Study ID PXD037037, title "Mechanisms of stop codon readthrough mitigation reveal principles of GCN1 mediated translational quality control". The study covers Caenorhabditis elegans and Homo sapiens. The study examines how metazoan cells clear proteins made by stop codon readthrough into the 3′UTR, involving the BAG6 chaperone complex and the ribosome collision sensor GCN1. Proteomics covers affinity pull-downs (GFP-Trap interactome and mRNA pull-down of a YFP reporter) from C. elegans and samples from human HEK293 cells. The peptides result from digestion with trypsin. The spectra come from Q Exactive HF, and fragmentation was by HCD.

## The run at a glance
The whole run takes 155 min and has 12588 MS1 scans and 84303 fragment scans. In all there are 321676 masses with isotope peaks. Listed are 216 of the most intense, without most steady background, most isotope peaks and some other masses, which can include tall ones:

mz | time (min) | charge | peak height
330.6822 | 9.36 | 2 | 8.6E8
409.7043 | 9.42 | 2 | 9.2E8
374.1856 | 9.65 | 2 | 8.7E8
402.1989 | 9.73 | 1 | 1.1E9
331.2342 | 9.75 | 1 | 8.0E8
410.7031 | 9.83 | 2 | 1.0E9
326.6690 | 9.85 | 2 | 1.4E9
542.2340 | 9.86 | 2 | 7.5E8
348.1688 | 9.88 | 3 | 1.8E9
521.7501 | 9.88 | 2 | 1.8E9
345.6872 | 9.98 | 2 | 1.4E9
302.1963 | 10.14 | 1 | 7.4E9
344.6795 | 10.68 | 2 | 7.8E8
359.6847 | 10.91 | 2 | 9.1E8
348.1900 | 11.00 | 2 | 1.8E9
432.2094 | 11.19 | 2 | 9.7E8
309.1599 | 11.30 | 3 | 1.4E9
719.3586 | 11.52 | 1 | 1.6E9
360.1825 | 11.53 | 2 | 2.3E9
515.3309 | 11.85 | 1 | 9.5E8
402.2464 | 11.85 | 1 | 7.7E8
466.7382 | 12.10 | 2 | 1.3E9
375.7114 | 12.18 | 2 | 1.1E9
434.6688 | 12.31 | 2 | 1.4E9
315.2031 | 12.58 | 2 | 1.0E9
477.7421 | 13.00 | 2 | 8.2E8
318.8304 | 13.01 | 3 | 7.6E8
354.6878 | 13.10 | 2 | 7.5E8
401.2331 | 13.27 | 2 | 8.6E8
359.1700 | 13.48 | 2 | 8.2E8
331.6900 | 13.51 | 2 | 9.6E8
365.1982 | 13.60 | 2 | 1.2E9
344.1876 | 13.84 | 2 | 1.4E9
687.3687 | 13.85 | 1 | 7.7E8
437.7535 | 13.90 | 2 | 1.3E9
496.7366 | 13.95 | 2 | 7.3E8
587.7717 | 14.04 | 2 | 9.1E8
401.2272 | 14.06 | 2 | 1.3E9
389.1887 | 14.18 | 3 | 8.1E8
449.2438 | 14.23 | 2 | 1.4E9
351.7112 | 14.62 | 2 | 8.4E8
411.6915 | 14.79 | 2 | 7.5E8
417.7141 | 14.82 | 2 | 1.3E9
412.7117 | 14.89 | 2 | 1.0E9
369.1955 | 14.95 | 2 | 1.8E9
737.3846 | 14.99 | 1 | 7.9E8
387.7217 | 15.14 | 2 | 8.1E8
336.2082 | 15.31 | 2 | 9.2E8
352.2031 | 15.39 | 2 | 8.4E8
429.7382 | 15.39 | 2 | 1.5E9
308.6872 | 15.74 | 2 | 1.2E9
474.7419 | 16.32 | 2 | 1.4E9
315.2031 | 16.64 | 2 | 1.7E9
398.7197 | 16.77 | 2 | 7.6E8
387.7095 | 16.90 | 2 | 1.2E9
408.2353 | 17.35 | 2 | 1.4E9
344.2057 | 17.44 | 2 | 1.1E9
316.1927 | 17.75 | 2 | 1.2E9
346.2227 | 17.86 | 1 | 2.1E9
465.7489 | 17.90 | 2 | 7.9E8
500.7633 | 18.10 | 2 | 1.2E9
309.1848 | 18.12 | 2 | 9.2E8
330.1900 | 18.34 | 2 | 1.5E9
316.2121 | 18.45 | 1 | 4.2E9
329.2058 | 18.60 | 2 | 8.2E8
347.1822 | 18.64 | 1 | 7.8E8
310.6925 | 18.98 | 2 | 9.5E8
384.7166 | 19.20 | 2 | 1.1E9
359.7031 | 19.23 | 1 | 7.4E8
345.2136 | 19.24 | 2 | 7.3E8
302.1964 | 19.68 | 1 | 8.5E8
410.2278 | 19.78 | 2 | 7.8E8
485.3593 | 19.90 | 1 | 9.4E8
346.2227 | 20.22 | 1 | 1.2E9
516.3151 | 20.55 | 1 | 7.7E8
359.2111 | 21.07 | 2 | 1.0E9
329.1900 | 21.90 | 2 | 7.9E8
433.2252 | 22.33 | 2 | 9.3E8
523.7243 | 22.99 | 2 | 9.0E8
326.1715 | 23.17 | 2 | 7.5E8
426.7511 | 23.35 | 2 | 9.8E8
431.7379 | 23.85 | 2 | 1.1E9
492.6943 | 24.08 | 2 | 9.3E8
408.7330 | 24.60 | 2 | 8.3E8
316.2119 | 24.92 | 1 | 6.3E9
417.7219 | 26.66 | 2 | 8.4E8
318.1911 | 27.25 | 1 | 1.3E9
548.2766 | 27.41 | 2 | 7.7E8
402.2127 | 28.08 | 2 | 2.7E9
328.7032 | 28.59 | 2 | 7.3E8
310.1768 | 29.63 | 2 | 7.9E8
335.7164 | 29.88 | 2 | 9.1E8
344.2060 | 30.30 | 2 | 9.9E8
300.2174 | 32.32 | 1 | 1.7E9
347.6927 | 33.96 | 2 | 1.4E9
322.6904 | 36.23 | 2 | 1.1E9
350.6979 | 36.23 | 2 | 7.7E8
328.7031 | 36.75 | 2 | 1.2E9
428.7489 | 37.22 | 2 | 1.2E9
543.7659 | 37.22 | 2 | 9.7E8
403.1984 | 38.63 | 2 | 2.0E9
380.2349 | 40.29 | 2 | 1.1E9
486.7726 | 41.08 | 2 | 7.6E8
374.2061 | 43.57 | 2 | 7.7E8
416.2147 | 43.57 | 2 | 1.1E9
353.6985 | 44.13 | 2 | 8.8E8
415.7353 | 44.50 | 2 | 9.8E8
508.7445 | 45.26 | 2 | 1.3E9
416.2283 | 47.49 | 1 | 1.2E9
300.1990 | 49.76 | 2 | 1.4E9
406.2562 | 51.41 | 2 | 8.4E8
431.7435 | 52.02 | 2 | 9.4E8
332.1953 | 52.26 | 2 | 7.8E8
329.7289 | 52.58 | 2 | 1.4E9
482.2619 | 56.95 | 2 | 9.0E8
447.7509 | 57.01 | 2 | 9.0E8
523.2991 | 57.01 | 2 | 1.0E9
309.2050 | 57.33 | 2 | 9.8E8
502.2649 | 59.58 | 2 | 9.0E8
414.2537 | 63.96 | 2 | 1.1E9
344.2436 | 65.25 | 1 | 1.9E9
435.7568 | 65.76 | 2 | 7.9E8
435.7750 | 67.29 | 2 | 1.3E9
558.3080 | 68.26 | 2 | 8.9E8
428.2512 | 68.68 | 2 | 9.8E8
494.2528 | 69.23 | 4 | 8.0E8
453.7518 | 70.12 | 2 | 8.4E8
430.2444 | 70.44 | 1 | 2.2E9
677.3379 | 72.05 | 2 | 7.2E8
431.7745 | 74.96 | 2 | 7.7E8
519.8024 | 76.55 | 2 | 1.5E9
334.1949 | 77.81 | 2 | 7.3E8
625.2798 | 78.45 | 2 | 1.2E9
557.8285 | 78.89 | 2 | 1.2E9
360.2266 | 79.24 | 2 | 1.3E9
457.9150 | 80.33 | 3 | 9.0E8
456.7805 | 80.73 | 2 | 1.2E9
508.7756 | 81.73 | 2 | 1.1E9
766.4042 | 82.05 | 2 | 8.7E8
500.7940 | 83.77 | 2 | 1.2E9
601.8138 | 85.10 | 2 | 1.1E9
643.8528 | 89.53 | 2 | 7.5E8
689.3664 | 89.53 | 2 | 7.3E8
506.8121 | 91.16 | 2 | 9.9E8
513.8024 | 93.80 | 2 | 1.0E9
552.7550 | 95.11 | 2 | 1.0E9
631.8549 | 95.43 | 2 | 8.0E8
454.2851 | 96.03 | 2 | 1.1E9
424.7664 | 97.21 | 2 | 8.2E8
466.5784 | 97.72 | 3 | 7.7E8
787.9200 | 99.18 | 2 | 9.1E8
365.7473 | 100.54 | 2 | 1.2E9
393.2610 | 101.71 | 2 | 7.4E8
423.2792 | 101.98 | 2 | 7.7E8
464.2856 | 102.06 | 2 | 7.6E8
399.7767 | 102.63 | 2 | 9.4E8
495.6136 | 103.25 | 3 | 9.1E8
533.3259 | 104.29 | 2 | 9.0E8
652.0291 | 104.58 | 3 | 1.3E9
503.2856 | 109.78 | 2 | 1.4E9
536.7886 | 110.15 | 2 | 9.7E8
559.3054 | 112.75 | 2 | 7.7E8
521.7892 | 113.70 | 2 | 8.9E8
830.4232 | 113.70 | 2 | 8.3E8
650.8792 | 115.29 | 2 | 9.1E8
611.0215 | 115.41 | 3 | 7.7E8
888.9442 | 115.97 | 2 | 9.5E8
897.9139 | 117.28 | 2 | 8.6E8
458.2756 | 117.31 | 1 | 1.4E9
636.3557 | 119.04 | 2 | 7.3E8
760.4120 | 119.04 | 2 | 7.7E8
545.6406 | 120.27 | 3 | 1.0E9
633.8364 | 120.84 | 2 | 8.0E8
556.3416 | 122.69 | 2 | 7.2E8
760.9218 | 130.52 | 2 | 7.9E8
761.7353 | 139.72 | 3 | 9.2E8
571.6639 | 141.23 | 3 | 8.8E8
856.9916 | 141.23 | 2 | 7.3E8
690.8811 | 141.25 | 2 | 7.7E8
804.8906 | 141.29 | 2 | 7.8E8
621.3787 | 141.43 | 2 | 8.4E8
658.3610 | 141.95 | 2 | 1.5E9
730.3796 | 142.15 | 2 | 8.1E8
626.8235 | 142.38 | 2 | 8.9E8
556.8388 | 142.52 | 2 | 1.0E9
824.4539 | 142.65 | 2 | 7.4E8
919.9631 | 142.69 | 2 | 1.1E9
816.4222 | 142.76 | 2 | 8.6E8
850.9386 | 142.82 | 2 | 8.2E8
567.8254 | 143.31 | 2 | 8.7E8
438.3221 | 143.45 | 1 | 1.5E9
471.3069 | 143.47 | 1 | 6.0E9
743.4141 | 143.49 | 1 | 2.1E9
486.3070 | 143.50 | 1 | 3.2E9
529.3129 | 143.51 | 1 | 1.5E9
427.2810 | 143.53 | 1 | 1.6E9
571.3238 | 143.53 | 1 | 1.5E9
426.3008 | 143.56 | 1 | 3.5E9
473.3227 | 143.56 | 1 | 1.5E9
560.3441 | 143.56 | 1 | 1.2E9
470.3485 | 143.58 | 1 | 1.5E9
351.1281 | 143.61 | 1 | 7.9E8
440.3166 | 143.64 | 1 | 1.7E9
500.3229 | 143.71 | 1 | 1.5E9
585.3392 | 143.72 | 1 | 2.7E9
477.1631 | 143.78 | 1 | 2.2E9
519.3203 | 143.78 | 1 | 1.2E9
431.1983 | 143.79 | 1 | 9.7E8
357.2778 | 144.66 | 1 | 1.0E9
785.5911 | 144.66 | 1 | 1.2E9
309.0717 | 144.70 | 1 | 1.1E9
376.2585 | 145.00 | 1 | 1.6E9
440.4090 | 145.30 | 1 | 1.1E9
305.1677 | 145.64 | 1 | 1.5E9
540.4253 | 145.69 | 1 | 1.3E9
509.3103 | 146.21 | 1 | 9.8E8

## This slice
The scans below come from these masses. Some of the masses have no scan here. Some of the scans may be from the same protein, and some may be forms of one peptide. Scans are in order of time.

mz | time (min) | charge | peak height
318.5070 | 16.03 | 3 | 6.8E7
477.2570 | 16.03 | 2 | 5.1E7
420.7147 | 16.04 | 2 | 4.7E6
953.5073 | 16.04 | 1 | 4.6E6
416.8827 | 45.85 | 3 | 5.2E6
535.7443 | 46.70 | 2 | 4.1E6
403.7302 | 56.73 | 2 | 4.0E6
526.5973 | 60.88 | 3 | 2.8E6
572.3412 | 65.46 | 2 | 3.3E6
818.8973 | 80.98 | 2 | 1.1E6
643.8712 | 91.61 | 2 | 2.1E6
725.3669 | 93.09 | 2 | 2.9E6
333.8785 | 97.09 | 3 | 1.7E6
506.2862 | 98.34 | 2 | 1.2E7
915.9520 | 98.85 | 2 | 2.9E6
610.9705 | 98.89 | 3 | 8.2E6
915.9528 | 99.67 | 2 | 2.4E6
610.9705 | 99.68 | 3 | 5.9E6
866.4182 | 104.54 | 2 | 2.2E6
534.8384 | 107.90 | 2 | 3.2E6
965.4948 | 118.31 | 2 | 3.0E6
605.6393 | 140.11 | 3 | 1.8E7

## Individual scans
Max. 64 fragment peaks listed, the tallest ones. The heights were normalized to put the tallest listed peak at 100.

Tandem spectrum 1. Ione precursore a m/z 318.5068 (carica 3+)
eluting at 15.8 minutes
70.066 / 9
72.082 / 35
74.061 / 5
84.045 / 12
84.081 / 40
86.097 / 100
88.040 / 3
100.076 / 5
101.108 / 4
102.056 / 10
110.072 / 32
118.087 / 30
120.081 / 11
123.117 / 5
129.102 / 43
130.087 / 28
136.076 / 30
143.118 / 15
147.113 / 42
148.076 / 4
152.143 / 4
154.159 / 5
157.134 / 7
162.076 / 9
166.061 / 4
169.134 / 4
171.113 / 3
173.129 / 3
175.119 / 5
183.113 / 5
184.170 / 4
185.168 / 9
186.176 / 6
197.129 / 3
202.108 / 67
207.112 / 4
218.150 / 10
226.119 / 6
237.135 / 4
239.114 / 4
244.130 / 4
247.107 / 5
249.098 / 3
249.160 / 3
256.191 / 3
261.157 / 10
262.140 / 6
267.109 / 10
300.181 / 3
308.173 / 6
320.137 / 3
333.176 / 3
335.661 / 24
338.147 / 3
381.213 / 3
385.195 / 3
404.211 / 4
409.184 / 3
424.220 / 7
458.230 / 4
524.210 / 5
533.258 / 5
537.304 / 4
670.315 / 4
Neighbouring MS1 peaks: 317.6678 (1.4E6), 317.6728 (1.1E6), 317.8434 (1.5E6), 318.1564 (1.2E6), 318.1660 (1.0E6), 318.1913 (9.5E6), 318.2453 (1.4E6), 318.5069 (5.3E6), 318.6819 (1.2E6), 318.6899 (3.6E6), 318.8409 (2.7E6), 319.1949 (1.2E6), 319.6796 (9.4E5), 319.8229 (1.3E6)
Ranked matches: {"LAVHEAADK": 0.99}
Peak identities:
| m/z | ion |
|---|---|
| 86.097 | imm(L/I) |
| 129.102 | y1-H2O |
| 147.113 | y1 |
| 84.081 | imm(K-NH3) |
| 72.082 | imm(V) |
| 110.072 | imm(H) |
| 130.087 | y1-NH3 |
| 335.661 | y6++ |
| 143.118 | internal AV-CO |
| 84.045 | imm(E-H2O) |
| 102.056 | imm(E) |
| 267.109 | internal HE |
| 157.134 | a2 |
| 262.140 | y2 |
| 308.173 | internal AVH |
| 74.061 | y1++ |
| 533.258 | y5 |
| 670.315 | y6 |
| 237.135 | internal VH |
| 404.211 | y4 |
| 244.130 | y2-H2O |
| 101.108 | imm(K) |
| 239.114 | internal HE-CO |
| 88.040 | imm(D) |
| 385.195 | y7++ |
| 249.098 | internal HE-H2O |
| 409.184 | internal HEAA |
| 333.176 | y3 |
| 171.113 | internal AV |
| 338.147 | internal HEA |
| 320.137 | internal HEA-H2O |

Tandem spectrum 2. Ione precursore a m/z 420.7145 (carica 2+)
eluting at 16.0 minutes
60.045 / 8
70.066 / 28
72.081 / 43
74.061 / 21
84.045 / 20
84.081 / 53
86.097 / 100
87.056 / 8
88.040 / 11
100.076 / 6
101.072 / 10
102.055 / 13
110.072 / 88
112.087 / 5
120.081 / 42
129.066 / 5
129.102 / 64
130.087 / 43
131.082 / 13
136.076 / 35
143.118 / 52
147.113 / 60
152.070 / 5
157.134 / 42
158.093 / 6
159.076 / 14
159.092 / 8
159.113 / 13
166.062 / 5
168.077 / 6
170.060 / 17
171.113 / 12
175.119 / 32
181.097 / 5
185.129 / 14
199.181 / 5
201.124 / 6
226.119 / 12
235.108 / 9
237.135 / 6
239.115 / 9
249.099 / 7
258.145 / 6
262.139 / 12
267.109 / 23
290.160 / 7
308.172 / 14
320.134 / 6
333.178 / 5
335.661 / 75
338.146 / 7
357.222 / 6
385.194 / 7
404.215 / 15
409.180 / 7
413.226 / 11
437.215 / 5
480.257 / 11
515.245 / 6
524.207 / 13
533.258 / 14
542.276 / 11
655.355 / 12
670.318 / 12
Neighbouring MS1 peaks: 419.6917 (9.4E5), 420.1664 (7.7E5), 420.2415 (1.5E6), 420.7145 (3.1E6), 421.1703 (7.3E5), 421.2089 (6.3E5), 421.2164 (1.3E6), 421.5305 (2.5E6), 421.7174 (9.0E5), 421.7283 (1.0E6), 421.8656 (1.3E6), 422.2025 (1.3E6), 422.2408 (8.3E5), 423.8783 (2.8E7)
Relative to scan 1, the neutral mass is about 113.08 Da lighter. The two peak together, so the shorter may have broken off the longer in the ion source. Shared peaks include scan 1's y1, y2, y3, y4, y5, y6, y6++ and y7++.
Ranked matches: {"AVHEAADK": 0.99}
Peak identities:
| m/z | ion |
|---|---|
| 110.072 | imm(H) |
| 335.661 | y6++ |
| 129.102 | y1-H2O |
| 147.113 | y1 |
| 84.081 | imm(K-NH3) |
| 143.118 | a2 |
| 72.081 | imm(V) |
| 130.087 | y1-NH3 |
| 84.045 | imm(E-H2O) |
| 404.215 | y4 |
| 533.258 | y5 |
| 308.172 | b3 |
| 102.055 | imm(E) |
| 670.318 | y6 |
| 171.113 | b2 |
| 262.139 | y2 |
| 88.040 | imm(D) |
| 290.160 | b3-H2O |
| 409.180 | internal HEAA |
| 338.146 | internal HEA |
| 385.194 | y7++ |
| 320.134 | internal HEA-H2O |
| 515.245 | y5-H2O |
| 333.178 | y3 |
| 437.215 | b4 |

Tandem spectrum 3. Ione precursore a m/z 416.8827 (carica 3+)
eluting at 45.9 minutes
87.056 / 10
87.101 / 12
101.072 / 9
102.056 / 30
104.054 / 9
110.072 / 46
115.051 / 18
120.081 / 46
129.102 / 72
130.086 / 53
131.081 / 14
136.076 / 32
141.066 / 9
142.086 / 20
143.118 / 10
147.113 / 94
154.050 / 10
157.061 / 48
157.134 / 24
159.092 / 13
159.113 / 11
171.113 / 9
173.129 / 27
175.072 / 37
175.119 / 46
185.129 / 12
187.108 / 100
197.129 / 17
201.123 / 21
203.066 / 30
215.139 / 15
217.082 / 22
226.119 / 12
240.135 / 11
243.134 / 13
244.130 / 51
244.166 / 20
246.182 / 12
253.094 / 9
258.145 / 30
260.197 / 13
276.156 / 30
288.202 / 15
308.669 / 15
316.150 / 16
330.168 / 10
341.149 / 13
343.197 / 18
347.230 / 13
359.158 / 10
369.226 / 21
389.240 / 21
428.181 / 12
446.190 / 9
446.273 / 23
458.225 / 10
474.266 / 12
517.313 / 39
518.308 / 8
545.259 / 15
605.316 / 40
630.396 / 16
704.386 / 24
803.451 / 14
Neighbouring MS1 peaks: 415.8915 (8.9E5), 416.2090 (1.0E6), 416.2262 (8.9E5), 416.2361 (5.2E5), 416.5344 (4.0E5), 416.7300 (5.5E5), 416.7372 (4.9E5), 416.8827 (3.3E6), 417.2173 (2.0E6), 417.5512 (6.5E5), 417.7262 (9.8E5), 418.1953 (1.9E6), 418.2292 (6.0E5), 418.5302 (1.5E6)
Ranked matches: {"SDGK[Carboxymethyl]VVSEIEK": 0.75}
Peak identities:
| m/z | ion |
|---|---|
| 147.113 | y1 |
| 129.102 | y1-H2O |
| 130.086 | y1-NH3 |
| 605.316 | y5 |
| 175.072 | a2 |
| 276.156 | y2 |
| 258.145 | y2-H2O |
| 102.056 | imm(E) |
| 203.066 | b2 |
| 704.386 | y6 |
| 389.240 | y3 |
| 343.197 | internal GK[Carboxymethyl]V |
| 316.150 | internal VSE |
| 545.259 | b5 |
| 803.451 | y7 |
| 428.181 | b4-H2O |
| 359.158 | internal DGK[Carboxymethyl] |
| 458.225 | internal DGK[Carboxymethyl]V |
| 330.168 | internal SEI |
| 446.190 | b4 |

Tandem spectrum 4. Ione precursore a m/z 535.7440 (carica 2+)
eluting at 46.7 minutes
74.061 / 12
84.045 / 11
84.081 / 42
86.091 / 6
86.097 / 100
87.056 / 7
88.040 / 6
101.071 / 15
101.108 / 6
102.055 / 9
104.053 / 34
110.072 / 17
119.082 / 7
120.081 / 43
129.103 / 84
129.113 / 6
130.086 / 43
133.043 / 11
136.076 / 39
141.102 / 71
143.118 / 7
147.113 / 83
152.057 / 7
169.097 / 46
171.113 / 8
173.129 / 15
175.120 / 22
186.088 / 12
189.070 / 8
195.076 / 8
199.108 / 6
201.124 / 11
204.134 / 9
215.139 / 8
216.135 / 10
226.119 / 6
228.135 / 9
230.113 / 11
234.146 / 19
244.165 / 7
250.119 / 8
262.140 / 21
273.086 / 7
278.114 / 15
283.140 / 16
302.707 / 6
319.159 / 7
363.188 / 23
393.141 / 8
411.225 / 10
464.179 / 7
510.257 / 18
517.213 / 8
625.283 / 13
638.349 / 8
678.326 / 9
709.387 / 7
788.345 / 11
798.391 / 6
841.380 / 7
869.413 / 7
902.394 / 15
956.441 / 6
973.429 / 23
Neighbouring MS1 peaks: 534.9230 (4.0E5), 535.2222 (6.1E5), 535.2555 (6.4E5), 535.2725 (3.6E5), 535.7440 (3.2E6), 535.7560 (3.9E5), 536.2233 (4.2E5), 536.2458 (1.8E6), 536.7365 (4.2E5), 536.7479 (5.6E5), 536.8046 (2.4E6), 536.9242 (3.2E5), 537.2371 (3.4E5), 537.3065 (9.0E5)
Ranked matches: {"PANYDFTDK": 0.99}
Peak identities:
| m/z | ion |
|---|---|
| 129.103 | y1-H2O |
| 147.113 | y1 |
| 141.102 | a2 |
| 169.097 | b2 |
| 130.086 | y1-NH3 |
| 120.081 | imm(F) |
| 84.081 | imm(K-NH3) |
| 136.076 | imm(Y) |
| 363.188 | y3 |
| 973.429 | y8 |
| 262.140 | y2 |
| 510.257 | y4 |
| 283.140 | b3 |
| 278.114 | internal NY |
| 902.394 | y7 |
| 625.283 | y5 |
| 74.061 | imm(T) |
| 186.088 | internal AN |
| 788.345 | y6 |
| 250.119 | internal NY-CO |
| 393.141 | internal NYD |
| 464.179 | internal ANYD |
| 87.056 | imm(N) |
| 101.108 | imm(K) |
| 88.040 | imm(D) |

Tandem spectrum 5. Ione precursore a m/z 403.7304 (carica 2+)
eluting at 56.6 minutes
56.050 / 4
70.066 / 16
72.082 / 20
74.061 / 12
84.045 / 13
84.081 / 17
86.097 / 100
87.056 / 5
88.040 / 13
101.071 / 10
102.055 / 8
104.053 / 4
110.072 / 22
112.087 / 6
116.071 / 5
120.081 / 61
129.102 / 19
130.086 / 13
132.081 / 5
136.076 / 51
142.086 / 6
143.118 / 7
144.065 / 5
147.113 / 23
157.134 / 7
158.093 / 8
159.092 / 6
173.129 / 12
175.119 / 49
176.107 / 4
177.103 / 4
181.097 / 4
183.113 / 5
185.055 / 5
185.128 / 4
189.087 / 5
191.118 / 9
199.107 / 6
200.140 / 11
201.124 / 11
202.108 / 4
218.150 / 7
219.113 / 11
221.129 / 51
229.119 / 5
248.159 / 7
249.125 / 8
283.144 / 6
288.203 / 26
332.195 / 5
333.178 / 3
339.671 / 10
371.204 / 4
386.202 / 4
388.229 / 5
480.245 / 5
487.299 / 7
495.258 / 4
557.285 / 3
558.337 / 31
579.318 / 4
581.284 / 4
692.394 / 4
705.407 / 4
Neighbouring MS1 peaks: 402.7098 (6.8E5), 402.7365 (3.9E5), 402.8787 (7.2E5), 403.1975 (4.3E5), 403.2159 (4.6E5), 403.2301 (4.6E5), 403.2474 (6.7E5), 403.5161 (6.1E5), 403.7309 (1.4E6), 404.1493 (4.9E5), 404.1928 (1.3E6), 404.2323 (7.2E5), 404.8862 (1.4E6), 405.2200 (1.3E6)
Ranked matches: {"TFAVNVR": 0.98}
Peak identities:
| m/z | ion |
|---|---|
| 120.081 | imm(F) |
| 221.129 | a2 |
| 175.119 | y1 |
| 558.337 | y5 |
| 72.082 | imm(V) |
| 74.061 | a1 |
| 158.093 | y1-NH3 |
| 249.125 | b2 |
| 487.299 | y4 |
| 112.087 | imm(R-NH3) |
| 87.056 | imm(N) |
| 388.229 | y3 |
| 371.204 | y3-NH3 |
| 705.407 | y6 |

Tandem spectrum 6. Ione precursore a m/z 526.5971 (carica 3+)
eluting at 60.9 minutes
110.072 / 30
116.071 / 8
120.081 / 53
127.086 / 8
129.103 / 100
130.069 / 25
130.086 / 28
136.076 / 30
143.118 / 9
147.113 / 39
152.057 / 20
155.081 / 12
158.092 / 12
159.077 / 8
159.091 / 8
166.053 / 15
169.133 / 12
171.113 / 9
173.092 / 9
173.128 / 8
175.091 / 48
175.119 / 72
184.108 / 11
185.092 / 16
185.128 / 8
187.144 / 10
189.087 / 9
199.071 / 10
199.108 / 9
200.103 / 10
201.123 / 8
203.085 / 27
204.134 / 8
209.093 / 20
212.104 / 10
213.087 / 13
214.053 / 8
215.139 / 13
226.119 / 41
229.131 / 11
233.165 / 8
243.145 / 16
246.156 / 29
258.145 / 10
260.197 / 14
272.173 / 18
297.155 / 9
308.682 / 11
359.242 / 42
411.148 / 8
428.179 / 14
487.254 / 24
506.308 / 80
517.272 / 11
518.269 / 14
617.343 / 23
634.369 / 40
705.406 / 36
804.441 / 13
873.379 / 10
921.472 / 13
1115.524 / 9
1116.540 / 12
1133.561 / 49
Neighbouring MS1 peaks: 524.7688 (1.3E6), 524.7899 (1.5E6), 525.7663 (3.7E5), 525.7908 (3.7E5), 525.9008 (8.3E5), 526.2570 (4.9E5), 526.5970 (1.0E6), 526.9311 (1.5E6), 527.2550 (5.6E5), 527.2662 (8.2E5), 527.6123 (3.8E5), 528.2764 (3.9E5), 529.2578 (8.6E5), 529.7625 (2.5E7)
Ranked matches: {"MANKPDSEAQFLAR": 0.99}
Peak identities:
| m/z | ion |
|---|---|
| 506.308 | y4 |
| 175.119 | y1 |
| 120.081 | imm(F) |
| 1133.561 | y10 |
| 175.091 | a2 |
| 359.242 | y3 |
| 634.369 | y5 |
| 705.406 | y6 |
| 246.156 | y2 |
| 203.085 | b2 |
| 617.343 | y5-NH3 |
| 243.145 | internal NK |
| 185.092 | internal PD-CO |
| 213.087 | internal PD |
| 921.472 | y8 |
| 158.092 | y1-NH3 |
| 1116.540 | y10-NH3 |
| 229.131 | y2-NH3 |
| 873.379 | b8 |
| 200.103 | internal AQ |
| 185.128 | internal LA |

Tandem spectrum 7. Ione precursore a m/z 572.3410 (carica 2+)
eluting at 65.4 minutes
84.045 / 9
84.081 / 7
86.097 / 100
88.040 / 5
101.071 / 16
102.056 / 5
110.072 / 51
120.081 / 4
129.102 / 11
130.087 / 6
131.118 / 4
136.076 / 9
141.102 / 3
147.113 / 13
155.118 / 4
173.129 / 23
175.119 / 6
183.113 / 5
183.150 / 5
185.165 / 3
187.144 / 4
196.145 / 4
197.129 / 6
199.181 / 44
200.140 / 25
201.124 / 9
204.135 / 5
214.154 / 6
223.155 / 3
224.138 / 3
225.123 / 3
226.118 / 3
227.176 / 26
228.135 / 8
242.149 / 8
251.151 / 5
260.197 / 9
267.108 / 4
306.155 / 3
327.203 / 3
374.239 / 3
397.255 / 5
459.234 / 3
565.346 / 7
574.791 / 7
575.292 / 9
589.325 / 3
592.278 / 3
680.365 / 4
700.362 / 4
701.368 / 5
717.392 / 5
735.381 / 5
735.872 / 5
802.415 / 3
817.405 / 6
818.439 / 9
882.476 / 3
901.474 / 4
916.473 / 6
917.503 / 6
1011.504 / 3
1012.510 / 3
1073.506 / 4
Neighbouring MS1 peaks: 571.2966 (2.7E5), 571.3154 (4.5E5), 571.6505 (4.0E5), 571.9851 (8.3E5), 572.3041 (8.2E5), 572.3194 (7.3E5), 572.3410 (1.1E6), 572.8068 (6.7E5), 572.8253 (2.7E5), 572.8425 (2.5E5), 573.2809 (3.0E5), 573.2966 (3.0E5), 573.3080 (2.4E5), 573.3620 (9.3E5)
Ranked matches: {"ILVTGASQGIGK": 0.99}
Peak identities:
| m/z | ion |
|---|---|
| 86.097 | imm(L/I) |
| 199.181 | a2 |
| 227.176 | b2 |
| 101.071 | imm(Q) |
| 147.113 | y1 |
| 129.102 | y1-H2O |
| 818.439 | y9 |
| 84.045 | imm(Q-NH3) |
| 228.135 | internal GIG |
| 84.081 | imm(K-NH3) |
| 130.087 | y1-NH3 |
| 917.503 | y10 |
| 717.392 | y8 |
| 204.135 | y2 |
| 700.362 | y8-NH3 |
| 589.325 | y6 |
| 374.239 | y4 |

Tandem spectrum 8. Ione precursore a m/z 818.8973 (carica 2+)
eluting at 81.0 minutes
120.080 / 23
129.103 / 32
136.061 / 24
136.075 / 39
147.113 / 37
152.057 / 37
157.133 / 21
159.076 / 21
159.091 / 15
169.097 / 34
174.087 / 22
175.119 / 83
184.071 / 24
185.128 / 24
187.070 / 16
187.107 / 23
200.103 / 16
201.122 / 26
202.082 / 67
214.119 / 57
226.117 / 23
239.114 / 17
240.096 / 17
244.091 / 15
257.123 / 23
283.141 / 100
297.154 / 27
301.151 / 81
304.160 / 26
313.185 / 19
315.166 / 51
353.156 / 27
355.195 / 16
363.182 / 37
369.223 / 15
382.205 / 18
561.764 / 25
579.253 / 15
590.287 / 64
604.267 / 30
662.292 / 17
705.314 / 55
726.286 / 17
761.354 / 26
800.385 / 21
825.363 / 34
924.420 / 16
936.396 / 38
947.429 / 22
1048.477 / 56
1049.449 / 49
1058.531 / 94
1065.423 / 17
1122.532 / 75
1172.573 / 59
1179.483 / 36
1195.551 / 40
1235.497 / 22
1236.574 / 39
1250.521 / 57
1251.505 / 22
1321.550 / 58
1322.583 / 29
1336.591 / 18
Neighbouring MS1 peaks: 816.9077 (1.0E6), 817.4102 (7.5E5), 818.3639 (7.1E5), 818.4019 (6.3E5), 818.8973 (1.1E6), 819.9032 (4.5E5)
Ranked matches: {"VNSVNPTVVM[Oxidation]TDMGR picked at isotope +1": 0.99}
Peak identities:
| m/z | ion |
|---|---|
| 283.141 | b3-H2O |
| 1058.531 | y10-CH4SO |
| 175.119 | y1 |
| 301.151 | b3 |
| 1122.532 | y10 |
| 1172.573 | y11-CH4SO |
| 214.119 | b2 |
| 1236.574 | y11 |
| 363.182 | y3 |
| 825.363 | y7 |
| 561.764 | y10++ |
| 382.205 | b4-H2O |
| 662.292 | y6-CH4SO |
| 726.286 | y6 |
| 924.420 | y8 |
| 579.253 | y5 |

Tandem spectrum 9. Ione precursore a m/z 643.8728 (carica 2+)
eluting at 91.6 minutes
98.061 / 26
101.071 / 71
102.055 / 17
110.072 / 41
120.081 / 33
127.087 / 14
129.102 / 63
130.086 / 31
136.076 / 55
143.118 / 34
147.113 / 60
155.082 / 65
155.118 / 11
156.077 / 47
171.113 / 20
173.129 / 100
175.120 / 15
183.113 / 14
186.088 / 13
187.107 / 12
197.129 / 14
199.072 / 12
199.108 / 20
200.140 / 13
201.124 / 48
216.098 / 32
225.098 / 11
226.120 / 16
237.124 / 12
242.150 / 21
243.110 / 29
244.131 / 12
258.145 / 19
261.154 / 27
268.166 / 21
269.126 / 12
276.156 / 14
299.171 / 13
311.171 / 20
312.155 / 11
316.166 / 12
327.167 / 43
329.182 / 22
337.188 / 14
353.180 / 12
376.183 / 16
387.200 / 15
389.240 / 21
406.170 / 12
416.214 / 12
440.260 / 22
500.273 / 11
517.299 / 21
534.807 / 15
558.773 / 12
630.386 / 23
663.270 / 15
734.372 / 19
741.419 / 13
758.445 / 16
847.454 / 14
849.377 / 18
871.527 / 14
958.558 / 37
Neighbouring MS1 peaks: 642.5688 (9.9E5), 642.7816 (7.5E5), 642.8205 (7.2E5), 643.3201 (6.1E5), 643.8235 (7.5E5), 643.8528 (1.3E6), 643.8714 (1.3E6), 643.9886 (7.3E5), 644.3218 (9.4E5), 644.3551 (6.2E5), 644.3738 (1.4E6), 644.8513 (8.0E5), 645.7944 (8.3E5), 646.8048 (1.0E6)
Ranked matches: {"LSQSLQIQLEK": 0.99}
Peak identities:
| m/z | ion |
|---|---|
| 173.129 | a2 |
| 101.071 | imm(Q) |
| 129.102 | y1-H2O |
| 147.113 | y1 |
| 201.124 | b2 |
| 958.558 | y8 |
| 130.086 | y1-NH3 |
| 630.386 | y5 |
| 329.182 | b3 |
| 517.299 | y4 |
| 389.240 | y3 |
| 311.171 | b3-H2O |
| 258.145 | y2-H2O |
| 102.055 | imm(E) |
| 758.445 | y6 |
| 534.807 | y9-H2O++ |
| 871.527 | y7 |
| 276.156 | y2 |
| 183.113 | b2-H2O |
| 741.419 | y6-NH3 |
| 416.214 | b4 |
| 312.155 | b3-NH3 |
| 500.273 | y4-NH3 |

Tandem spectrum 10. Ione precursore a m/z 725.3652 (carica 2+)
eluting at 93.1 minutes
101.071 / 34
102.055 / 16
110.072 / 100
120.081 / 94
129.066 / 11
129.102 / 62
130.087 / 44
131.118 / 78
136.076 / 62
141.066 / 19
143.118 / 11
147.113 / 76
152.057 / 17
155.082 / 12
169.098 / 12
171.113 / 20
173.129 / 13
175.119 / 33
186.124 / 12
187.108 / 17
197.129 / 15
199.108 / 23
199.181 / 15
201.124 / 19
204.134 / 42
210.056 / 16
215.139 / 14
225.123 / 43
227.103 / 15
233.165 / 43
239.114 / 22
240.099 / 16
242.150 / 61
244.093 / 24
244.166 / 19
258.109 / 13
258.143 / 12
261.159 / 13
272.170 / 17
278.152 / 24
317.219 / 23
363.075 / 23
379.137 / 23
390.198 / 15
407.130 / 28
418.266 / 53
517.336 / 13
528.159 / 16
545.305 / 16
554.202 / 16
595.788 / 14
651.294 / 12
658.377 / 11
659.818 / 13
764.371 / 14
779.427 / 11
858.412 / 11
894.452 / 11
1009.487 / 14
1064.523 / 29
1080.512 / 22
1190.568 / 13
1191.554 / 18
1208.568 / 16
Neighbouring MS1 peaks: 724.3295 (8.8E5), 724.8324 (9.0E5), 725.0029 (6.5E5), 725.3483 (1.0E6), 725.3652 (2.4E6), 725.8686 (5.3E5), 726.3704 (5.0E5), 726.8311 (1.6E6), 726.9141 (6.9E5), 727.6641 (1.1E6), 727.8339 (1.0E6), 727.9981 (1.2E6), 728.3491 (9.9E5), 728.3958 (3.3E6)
Ranked matches: {"LQQADDDFVTLGK": 0.99}
Peak identities:
| m/z | ion |
|---|---|
| 120.081 | imm(F) |
| 147.113 | y1 |
| 129.102 | y1-H2O |
| 242.150 | b2 |
| 418.266 | y4 |
| 130.087 | y1-NH3 |
| 225.123 | b2-NH3 |
| 204.134 | y2 |
| 101.071 | imm(Q) |
| 317.219 | y3 |
| 1080.512 | y10 |
| 1191.554 | y11-NH3 |
| 187.108 | y2-NH3 |
| 1208.568 | y11 |
| 595.788 | y11-H2O++ |
| 1009.487 | y9 |
| 517.336 | y5 |
| 1190.568 | y11-H2O |
| 659.818 | y12-H2O++ |
| 186.124 | y2-H2O |
| 779.427 | y7 |
| 894.452 | y8 |

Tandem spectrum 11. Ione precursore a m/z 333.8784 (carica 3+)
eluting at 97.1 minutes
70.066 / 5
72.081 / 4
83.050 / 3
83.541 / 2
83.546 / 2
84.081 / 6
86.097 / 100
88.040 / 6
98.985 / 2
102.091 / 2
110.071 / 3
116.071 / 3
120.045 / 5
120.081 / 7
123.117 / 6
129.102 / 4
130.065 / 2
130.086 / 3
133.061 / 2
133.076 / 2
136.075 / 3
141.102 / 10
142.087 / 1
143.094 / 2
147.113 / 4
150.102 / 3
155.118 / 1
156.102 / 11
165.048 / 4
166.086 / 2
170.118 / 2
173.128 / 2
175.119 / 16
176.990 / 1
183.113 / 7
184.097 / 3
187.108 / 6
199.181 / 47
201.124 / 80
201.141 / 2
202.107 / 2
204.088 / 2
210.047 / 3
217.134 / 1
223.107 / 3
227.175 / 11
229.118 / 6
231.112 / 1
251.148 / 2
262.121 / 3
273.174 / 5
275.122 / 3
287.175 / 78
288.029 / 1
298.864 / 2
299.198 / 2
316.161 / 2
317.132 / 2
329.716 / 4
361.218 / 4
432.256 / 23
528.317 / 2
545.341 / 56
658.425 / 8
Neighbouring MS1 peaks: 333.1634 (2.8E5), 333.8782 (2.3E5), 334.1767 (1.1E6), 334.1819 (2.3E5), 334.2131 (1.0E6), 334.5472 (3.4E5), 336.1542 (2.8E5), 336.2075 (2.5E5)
Ranked matches: {"DILILAK[Carboxymethyl]R": 0.75}
Peak identities:
| m/z | ion |
|---|---|
| 86.097 | imm(L/I) |
| 201.124 | a2 |
| 545.341 | y4 |
| 199.181 | internal IL-CO |
| 432.256 | y3 |
| 175.119 | y1 |
| 227.175 | internal IL |
| 658.425 | y5 |
| 88.040 | a1 |
| 229.118 | b2 |
| 273.174 | y4++ |
| 361.218 | y2 |
| 329.716 | y5++ |
| 528.317 | y4-NH3 |

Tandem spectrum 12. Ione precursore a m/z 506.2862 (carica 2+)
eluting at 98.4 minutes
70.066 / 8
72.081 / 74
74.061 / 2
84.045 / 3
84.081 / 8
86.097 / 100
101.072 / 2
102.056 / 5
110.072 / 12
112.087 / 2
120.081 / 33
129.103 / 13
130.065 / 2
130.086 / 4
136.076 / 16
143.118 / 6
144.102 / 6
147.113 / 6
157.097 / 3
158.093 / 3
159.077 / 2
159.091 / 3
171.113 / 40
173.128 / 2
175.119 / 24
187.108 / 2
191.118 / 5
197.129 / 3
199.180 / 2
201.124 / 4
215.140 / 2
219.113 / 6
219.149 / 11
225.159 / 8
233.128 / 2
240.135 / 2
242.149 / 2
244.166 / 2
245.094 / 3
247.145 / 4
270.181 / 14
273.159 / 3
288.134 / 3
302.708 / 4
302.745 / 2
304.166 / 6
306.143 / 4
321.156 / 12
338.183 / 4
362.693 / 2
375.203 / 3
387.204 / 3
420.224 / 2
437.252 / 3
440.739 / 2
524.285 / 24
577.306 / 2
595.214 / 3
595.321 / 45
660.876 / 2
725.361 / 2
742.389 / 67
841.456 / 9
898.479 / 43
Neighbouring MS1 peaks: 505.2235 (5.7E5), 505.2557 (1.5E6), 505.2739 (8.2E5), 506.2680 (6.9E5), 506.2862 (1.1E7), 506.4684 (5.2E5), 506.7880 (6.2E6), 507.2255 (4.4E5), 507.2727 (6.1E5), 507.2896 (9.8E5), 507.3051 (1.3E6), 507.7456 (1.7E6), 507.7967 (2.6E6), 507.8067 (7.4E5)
Ranked matches: {"IGVFASVYR": 0.99}
Peak identities:
| m/z | ion |
|---|---|
| 86.097 | imm(L/I) |
| 72.081 | imm(V) |
| 742.389 | y6 |
| 595.321 | y5 |
| 898.479 | y8 |
| 171.113 | b2 |
| 120.081 | imm(F) |
| 175.119 | y1 |
| 524.285 | y4 |
| 136.076 | imm(Y) |
| 270.181 | b3 |
| 129.103 | internal GV-CO |
| 321.156 | y2-NH3 |
| 219.149 | internal VF-CO |
| 841.456 | y7 |
| 143.118 | a2 |
| 219.113 | internal FA |
| 304.166 | internal GVF |
| 191.118 | internal FA-CO |
| 338.183 | y2 |
| 247.145 | internal VF |
| 306.143 | internal FAS |
| 158.093 | y1-NH3 |
| 437.252 | y3 |
| 288.134 | internal FAS-H2O |
| 375.203 | internal GVFA |
| 157.097 | internal GV |
| 362.693 | y6-H2O++ |
| 420.224 | y3-NH3 |
| 725.361 | y6-NH3 |
| 187.108 | internal SV |
| 440.739 | y8-H2O++ |
| 577.306 | y5-H2O |
| 112.087 | imm(R-NH3) |
| 159.077 | internal AS |

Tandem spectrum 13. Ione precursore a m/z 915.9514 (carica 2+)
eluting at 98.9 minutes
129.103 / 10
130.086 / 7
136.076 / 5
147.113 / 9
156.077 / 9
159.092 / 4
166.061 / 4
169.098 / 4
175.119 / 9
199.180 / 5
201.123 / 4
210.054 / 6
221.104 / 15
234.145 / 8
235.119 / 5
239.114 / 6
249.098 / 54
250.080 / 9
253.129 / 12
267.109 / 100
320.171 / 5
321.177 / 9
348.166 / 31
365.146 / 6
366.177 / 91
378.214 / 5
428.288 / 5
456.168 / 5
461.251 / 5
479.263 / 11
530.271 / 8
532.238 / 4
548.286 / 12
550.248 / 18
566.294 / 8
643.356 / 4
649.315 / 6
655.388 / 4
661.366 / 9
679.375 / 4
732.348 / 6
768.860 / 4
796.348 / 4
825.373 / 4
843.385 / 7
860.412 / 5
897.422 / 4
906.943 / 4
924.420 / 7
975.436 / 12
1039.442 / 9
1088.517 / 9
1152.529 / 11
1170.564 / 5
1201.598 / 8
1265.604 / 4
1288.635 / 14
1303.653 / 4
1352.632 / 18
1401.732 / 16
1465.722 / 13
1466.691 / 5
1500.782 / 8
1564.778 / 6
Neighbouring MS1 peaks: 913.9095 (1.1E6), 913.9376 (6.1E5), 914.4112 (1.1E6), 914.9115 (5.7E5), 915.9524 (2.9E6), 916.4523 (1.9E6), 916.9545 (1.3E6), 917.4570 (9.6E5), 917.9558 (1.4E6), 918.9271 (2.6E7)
Ranked matches: {"EHVLSLLDQM[Oxidation]VNDSSK": 0.99}
Peak identities:
| m/z | ion |
|---|---|
| 267.109 | b2 |
| 366.177 | b3 |
| 249.098 | b2-H2O |
| 348.166 | b3-H2O |
| 1352.632 | y12 |
| 550.248 | y5 |
| 1288.635 | y12-CH4SO |
| 1465.722 | y13 |
| 975.436 | y9-CH4SO |
| 548.286 | b5-H2O |
| 479.263 | b4 |
| 1152.529 | y10 |
| 129.103 | y1-H2O |
| 147.113 | y1 |
| 1088.517 | y10-CH4SO |
| 321.177 | y3 |
| 1039.442 | y9 |
| 661.366 | b6-H2O |
| 1500.782 | y14-CH4SO |
| 566.294 | b5 |
| 234.145 | y2 |
| 130.086 | y1-NH3 |
| 924.420 | y8 |
| 649.315 | y6 |
| 1564.778 | y14 |
| 732.348 | y7-CH4SO |
| 239.114 | a2 |
| 860.412 | y8-CH4SO |
| 461.251 | b4-H2O |
| 201.123 | internal LS |
| 679.375 | b6 |
| 796.348 | y7 |
| 906.943 | parent-H2O++ |
| 1265.604 | y11 |
| 532.238 | y5-H2O |

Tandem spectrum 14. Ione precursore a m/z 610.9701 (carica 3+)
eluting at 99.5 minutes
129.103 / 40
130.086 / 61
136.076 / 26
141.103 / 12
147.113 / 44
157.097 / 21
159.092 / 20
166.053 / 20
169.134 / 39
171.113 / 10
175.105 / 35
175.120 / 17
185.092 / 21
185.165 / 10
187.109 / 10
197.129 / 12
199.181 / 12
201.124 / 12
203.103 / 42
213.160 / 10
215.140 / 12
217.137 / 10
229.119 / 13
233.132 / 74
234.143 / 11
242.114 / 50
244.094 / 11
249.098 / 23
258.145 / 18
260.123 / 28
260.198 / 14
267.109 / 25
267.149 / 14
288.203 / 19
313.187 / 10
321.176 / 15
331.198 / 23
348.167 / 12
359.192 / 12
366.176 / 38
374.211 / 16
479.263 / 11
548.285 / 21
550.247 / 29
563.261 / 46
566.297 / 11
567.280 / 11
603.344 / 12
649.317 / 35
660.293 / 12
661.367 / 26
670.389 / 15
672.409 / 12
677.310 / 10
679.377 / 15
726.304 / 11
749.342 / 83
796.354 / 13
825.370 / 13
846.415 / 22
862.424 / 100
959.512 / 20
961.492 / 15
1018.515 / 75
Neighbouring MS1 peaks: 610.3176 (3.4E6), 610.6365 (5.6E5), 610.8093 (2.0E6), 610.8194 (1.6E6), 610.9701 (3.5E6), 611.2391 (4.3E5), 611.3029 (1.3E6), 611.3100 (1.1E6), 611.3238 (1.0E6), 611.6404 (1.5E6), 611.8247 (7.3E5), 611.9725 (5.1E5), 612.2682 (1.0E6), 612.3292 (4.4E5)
The same neutral mass as scan 13, at another charge. Shared peaks include that scan's b5, b6, y1, y2, y3, y5, y6 and y7.
Ranked matches: {"EHVLSLLDQM[Oxidation]VNDSSK": 0.99}
Peak identities:
| m/z | ion |
|---|---|
| 1018.515 | b9-NH3 |
| 130.086 | y1-NH3 |
| 147.113 | y1 |
| 129.103 | y1-H2O |
| 366.176 | b3 |
| 649.317 | y6 |
| 550.247 | y5 |
| 661.367 | b6-H2O |
| 267.109 | b2 |
| 249.098 | b2-H2O |
| 548.285 | b5-H2O |
| 321.176 | y3 |
| 679.377 | b6 |
| 796.354 | y7 |
| 348.167 | b3-H2O |
| 479.263 | b4 |
| 234.143 | y2 |
| 566.297 | b5 |

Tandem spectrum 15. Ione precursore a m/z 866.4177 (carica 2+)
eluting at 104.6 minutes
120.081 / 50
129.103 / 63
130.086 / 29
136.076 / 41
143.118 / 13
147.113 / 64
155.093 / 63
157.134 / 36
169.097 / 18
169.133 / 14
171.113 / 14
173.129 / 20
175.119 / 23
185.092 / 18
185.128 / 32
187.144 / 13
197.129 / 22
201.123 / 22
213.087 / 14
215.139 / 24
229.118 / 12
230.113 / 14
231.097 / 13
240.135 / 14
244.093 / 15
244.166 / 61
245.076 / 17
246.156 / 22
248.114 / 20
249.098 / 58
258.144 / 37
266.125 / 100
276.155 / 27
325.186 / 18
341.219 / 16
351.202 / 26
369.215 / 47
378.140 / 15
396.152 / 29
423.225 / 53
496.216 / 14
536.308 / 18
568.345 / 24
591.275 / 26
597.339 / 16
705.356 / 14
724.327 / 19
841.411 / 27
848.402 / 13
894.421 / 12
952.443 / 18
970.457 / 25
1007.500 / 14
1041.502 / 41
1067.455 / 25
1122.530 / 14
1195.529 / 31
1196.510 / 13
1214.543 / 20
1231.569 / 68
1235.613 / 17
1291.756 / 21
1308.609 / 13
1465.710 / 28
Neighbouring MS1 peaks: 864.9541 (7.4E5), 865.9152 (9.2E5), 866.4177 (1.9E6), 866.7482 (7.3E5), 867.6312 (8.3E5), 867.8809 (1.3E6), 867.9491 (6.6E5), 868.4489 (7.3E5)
Ranked matches: {"HQTELDLDDQIFEK picked at isotope +1": 0.99}
Peak identities:
| m/z | ion |
|---|---|
| 266.125 | b2 |
| 147.113 | y1 |
| 129.103 | y1-H2O |
| 249.098 | b2-NH3 |
| 423.225 | y3 |
| 120.081 | imm(F) |
| 258.144 | y2-H2O |
| 1195.529 | b10 |
| 130.086 | y1-NH3 |
| 1465.710 | y12 |
| 276.155 | y2 |
| 1067.455 | b9 |
| 248.114 | b2-H2O |
| 724.327 | b6 |
| 536.308 | y4 |
| 952.443 | b8 |
| 1235.613 | y10 |
| 496.216 | b4 |
| 1007.500 | y8 |
| 1122.530 | y9 |
| 1308.609 | b11 |
| 894.421 | y7 |

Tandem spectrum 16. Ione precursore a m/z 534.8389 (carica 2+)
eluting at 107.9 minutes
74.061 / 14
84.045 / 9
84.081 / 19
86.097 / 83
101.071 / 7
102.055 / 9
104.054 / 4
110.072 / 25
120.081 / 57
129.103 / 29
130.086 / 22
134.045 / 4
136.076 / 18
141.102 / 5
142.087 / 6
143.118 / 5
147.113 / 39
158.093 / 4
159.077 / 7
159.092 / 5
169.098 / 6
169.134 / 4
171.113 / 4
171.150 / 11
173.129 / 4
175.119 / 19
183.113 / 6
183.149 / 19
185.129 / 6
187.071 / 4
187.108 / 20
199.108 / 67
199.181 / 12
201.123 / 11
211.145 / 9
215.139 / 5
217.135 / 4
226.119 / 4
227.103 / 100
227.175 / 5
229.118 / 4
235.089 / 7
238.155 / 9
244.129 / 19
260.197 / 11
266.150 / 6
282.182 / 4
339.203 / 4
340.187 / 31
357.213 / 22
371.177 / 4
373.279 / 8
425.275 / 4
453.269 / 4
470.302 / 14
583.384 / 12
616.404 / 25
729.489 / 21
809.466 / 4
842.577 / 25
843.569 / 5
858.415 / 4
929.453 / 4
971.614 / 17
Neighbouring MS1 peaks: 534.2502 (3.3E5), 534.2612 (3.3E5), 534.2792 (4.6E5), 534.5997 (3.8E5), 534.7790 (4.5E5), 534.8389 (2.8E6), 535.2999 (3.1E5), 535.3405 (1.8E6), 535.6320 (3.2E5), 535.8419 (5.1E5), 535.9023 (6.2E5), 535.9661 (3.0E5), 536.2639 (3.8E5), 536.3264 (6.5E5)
Ranked matches: {"PEIIGK[Carboxymethyl]LLK": 0.75}
Peak identities:
| m/z | ion |
|---|---|
| 227.103 | b2 |
| 86.097 | imm(L/I) |
| 199.108 | a2 |
| 147.113 | y1 |
| 340.187 | b3 |
| 129.103 | y1-H2O |
| 842.577 | y7 |
| 616.404 | y5 |
| 130.086 | y1-NH3 |
| 357.213 | internal IGK[Carboxymethyl] |
| 729.489 | y6 |
| 244.129 | internal GK[Carboxymethyl] |
| 84.081 | imm(K-NH3) |
| 971.614 | y8 |
| 199.181 | internal II-CO |
| 260.197 | y2 |
| 102.055 | imm(E) |
| 84.045 | imm(E-H2O) |
| 373.279 | y3 |
| 227.175 | internal II |
| 143.118 | internal IG-CO |
| 453.269 | b4 |
| 171.113 | internal IG |
| 425.275 | a4 |

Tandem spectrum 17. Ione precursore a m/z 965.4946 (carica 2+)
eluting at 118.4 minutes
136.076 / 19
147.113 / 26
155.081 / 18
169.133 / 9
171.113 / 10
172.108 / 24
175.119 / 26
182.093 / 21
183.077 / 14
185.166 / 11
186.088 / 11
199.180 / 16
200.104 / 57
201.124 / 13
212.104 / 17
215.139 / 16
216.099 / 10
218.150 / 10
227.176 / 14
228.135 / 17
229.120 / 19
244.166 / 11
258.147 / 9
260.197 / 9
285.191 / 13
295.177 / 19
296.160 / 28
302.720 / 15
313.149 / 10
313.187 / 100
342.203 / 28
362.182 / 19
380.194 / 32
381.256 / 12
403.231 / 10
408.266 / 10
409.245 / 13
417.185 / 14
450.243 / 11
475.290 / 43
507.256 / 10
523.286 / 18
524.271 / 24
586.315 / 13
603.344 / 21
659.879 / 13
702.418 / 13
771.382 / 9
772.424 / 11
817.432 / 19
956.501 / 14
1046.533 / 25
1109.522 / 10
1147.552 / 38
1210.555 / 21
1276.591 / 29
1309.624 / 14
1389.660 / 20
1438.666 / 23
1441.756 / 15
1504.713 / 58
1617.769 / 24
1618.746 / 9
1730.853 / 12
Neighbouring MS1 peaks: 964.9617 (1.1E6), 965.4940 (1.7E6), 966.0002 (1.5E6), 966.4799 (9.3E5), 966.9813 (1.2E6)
Ranked matches: {"QALIDLETNDDVQSQLK": 0.99}
Peak identities:
| m/z | ion |
|---|---|
| 313.187 | b3 |
| 1504.713 | y13 |
| 200.104 | b2 |
| 475.290 | y4 |
| 1147.552 | y10 |
| 1276.591 | y11 |
| 342.203 | internal LID |
| 296.160 | b3-NH3 |
| 147.113 | y1 |
| 524.271 | b5-NH3 |
| 172.108 | a2 |
| 1617.769 | y14 |
| 1438.666 | b13-NH3 |
| 1210.555 | b11-H2O |
| 182.093 | b2-H2O |
| 603.344 | y5 |
| 1389.660 | y12 |
| 817.432 | y7 |
| 295.177 | b3-H2O |
| 229.120 | internal ID |
| 523.286 | b5-H2O |
| 228.135 | internal VQ |
| 199.180 | internal LI-CO |
| 227.176 | internal LI |
| 183.077 | b2-NH3 |
| 1309.624 | b12-H2O |
| 956.501 | parent-H2O++ |
| 201.124 | internal ID-CO |
| 409.245 | b4-NH3 |
| 285.191 | a3 |
| 586.315 | y5-NH3 |
| 702.418 | y6 |
| 1730.853 | y15 |
| 408.266 | b4-H2O |
| 216.099 | internal TN |
| 260.197 | y2 |

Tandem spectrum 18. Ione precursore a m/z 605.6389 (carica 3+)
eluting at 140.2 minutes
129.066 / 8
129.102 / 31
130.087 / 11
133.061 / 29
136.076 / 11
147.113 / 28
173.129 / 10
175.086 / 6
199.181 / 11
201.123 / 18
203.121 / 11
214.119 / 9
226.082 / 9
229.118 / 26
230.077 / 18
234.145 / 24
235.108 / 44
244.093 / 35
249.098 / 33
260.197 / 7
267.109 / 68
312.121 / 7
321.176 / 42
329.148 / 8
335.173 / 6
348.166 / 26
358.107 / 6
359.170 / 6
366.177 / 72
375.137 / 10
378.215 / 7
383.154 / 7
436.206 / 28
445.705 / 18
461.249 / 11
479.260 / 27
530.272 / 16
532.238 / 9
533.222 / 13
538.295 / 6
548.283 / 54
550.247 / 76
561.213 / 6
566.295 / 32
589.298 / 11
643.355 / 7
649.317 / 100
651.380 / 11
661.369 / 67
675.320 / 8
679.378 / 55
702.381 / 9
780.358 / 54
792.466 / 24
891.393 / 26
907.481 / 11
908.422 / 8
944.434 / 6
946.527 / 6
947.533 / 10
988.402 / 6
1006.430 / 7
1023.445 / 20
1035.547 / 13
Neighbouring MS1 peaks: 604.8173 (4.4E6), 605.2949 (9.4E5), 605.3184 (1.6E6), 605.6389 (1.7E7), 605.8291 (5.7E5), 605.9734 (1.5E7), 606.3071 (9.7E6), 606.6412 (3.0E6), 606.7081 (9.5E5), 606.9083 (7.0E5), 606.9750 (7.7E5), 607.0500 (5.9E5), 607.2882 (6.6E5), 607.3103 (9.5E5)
Relative to scan 13, this peptide measures about 15.99 Da lighter. Recurring here: scan 13's b4, b5, b6, y1, y2, y3, y5 and y6. Shifted by that mass: scan 13's y7 to 780.358, y8 to 908.422, y9 to 1023.445.
Ranked matches: {"EHVLSLLDQMVNDSSK": 0.99}
Peak identities:
| m/z | ion |
|---|---|
| 649.317 | y6 |
| 550.247 | y5 |
| 366.177 | b3 |
| 267.109 | b2 |
| 661.369 | b6-H2O |
| 679.378 | b6 |
| 780.358 | y7 |
| 548.283 | b5-H2O |
| 321.176 | y3 |
| 244.093 | internal DQ |
| 249.098 | b2-H2O |
| 566.295 | b5 |
| 129.102 | y1-H2O |
| 436.206 | y4 |
| 147.113 | y1 |
| 479.260 | b4 |
| 891.393 | y8-NH3 |
| 348.166 | b3-H2O |
| 229.118 | internal LD |
| 792.466 | b7 |
| 234.145 | y2 |
| 1023.445 | y9 |
| 201.123 | internal LS |
| 445.705 | y8-H2O++ |
| 230.077 | internal ND |
| 1035.547 | b9 |
| 533.222 | y5-NH3 |
| 461.249 | b4-H2O |
| 907.481 | b8 |
| 130.087 | y1-NH3 |
| 651.380 | a6 |
| 173.129 | internal LS-CO |
| 214.119 | internal VN |
| 532.238 | y5-H2O |
| 908.422 | y8 |
| 329.148 | internal VND |
| 538.295 | a5 |

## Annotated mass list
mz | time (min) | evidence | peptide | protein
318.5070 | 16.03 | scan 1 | LAVHEAADK | Interferon-related developmental regulator N-terminal domain-containing protein (Q20965)
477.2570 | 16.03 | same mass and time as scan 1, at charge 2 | LAVHEAADK | Interferon-related developmental regulator N-terminal domain-containing protein (Q20965)
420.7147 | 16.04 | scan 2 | AVHEAADK | Interferon-related developmental regulator N-terminal domain-containing protein (Q20965)
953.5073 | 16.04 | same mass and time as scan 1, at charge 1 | LAVHEAADK | Interferon-related developmental regulator N-terminal domain-containing protein (Q20965)
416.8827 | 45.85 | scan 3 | SDGK[Carboxymethyl]VVSEIEK (uncertain) | rps-7, if the peptide is right
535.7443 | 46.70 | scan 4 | PANYDFTDK | dhs-21
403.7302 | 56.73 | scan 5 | TFAVNVR | dhs-21
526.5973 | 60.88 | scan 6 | MANKPDSEAQFLAR | Interferon-related developmental regulator N-terminal domain-containing protein (Q20965)
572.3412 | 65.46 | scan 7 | ILVTGASQGIGK | dhs-21
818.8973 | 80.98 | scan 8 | VNSVNPTVVM[Oxidation]TDMGR picked at isotope +1 | dhs-21
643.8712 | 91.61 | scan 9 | LSQSLQIQLEK | rabn-5
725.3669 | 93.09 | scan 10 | LQQADDDFVTLGK | rabn-5
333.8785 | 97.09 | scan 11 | DILILAK[Carboxymethyl]R (uncertain) | rps-7, if the peptide is right
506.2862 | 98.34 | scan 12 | IGVFASVYR | rps-7
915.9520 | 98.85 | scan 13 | EHVLSLLDQM[Oxidation]VNDSSK | Interferon-related developmental regulator N-terminal domain-containing protein (Q20965)
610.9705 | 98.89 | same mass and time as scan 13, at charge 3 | EHVLSLLDQM[Oxidation]VNDSSK | Interferon-related developmental regulator N-terminal domain-containing protein (Q20965)
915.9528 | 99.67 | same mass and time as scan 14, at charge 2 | EHVLSLLDQM[Oxidation]VNDSSK | Interferon-related developmental regulator N-terminal domain-containing protein (Q20965)
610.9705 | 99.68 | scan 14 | EHVLSLLDQM[Oxidation]VNDSSK | Interferon-related developmental regulator N-terminal domain-containing protein (Q20965)
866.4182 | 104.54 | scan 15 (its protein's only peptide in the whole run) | HQTELDLDDQIFEK picked at isotope +1 | C41G7.8 (rests on one peptide)
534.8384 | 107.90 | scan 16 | PEIIGK[Carboxymethyl]LLK (uncertain) | rps-7, if the peptide is right
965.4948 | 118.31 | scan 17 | QALIDLETNDDVQSQLK | rps-7
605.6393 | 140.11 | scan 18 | EHVLSLLDQMVNDSSK | Interferon-related developmental regulator N-terminal domain-containing protein (Q20965)

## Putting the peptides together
- Scans 1, 2, 6, 13, 14 and 18: 4 peptides of Interferon-related developmental regulator N-terminal domain-containing protein (CELE_F58B3.6, Q20965). These scans cover residues 107-120, 276-291 and 385-393 of its 410 residues.
- Scans 4, 5, 7 and 8: 4 peptides of L-xylulose reductase (dhs-21, Q21929). These scans cover residues 2-10, 12-23, 110-116 and 181-195 of its 251 residues.
- Scans 9 and 10: 2 peptides of FYVE-type domain-containing protein (rabn-5, Q19088). These scans cover residues 139-151 and 321-331 of its 414 residues.
- Scans 12 and 17: 2 peptides of Small ribosomal subunit protein eS7 (rps-7, Q23312). These scans cover residues 25-41 and 170-178 of its 194 residues. Scans 3, 11 and 16 may belong here too.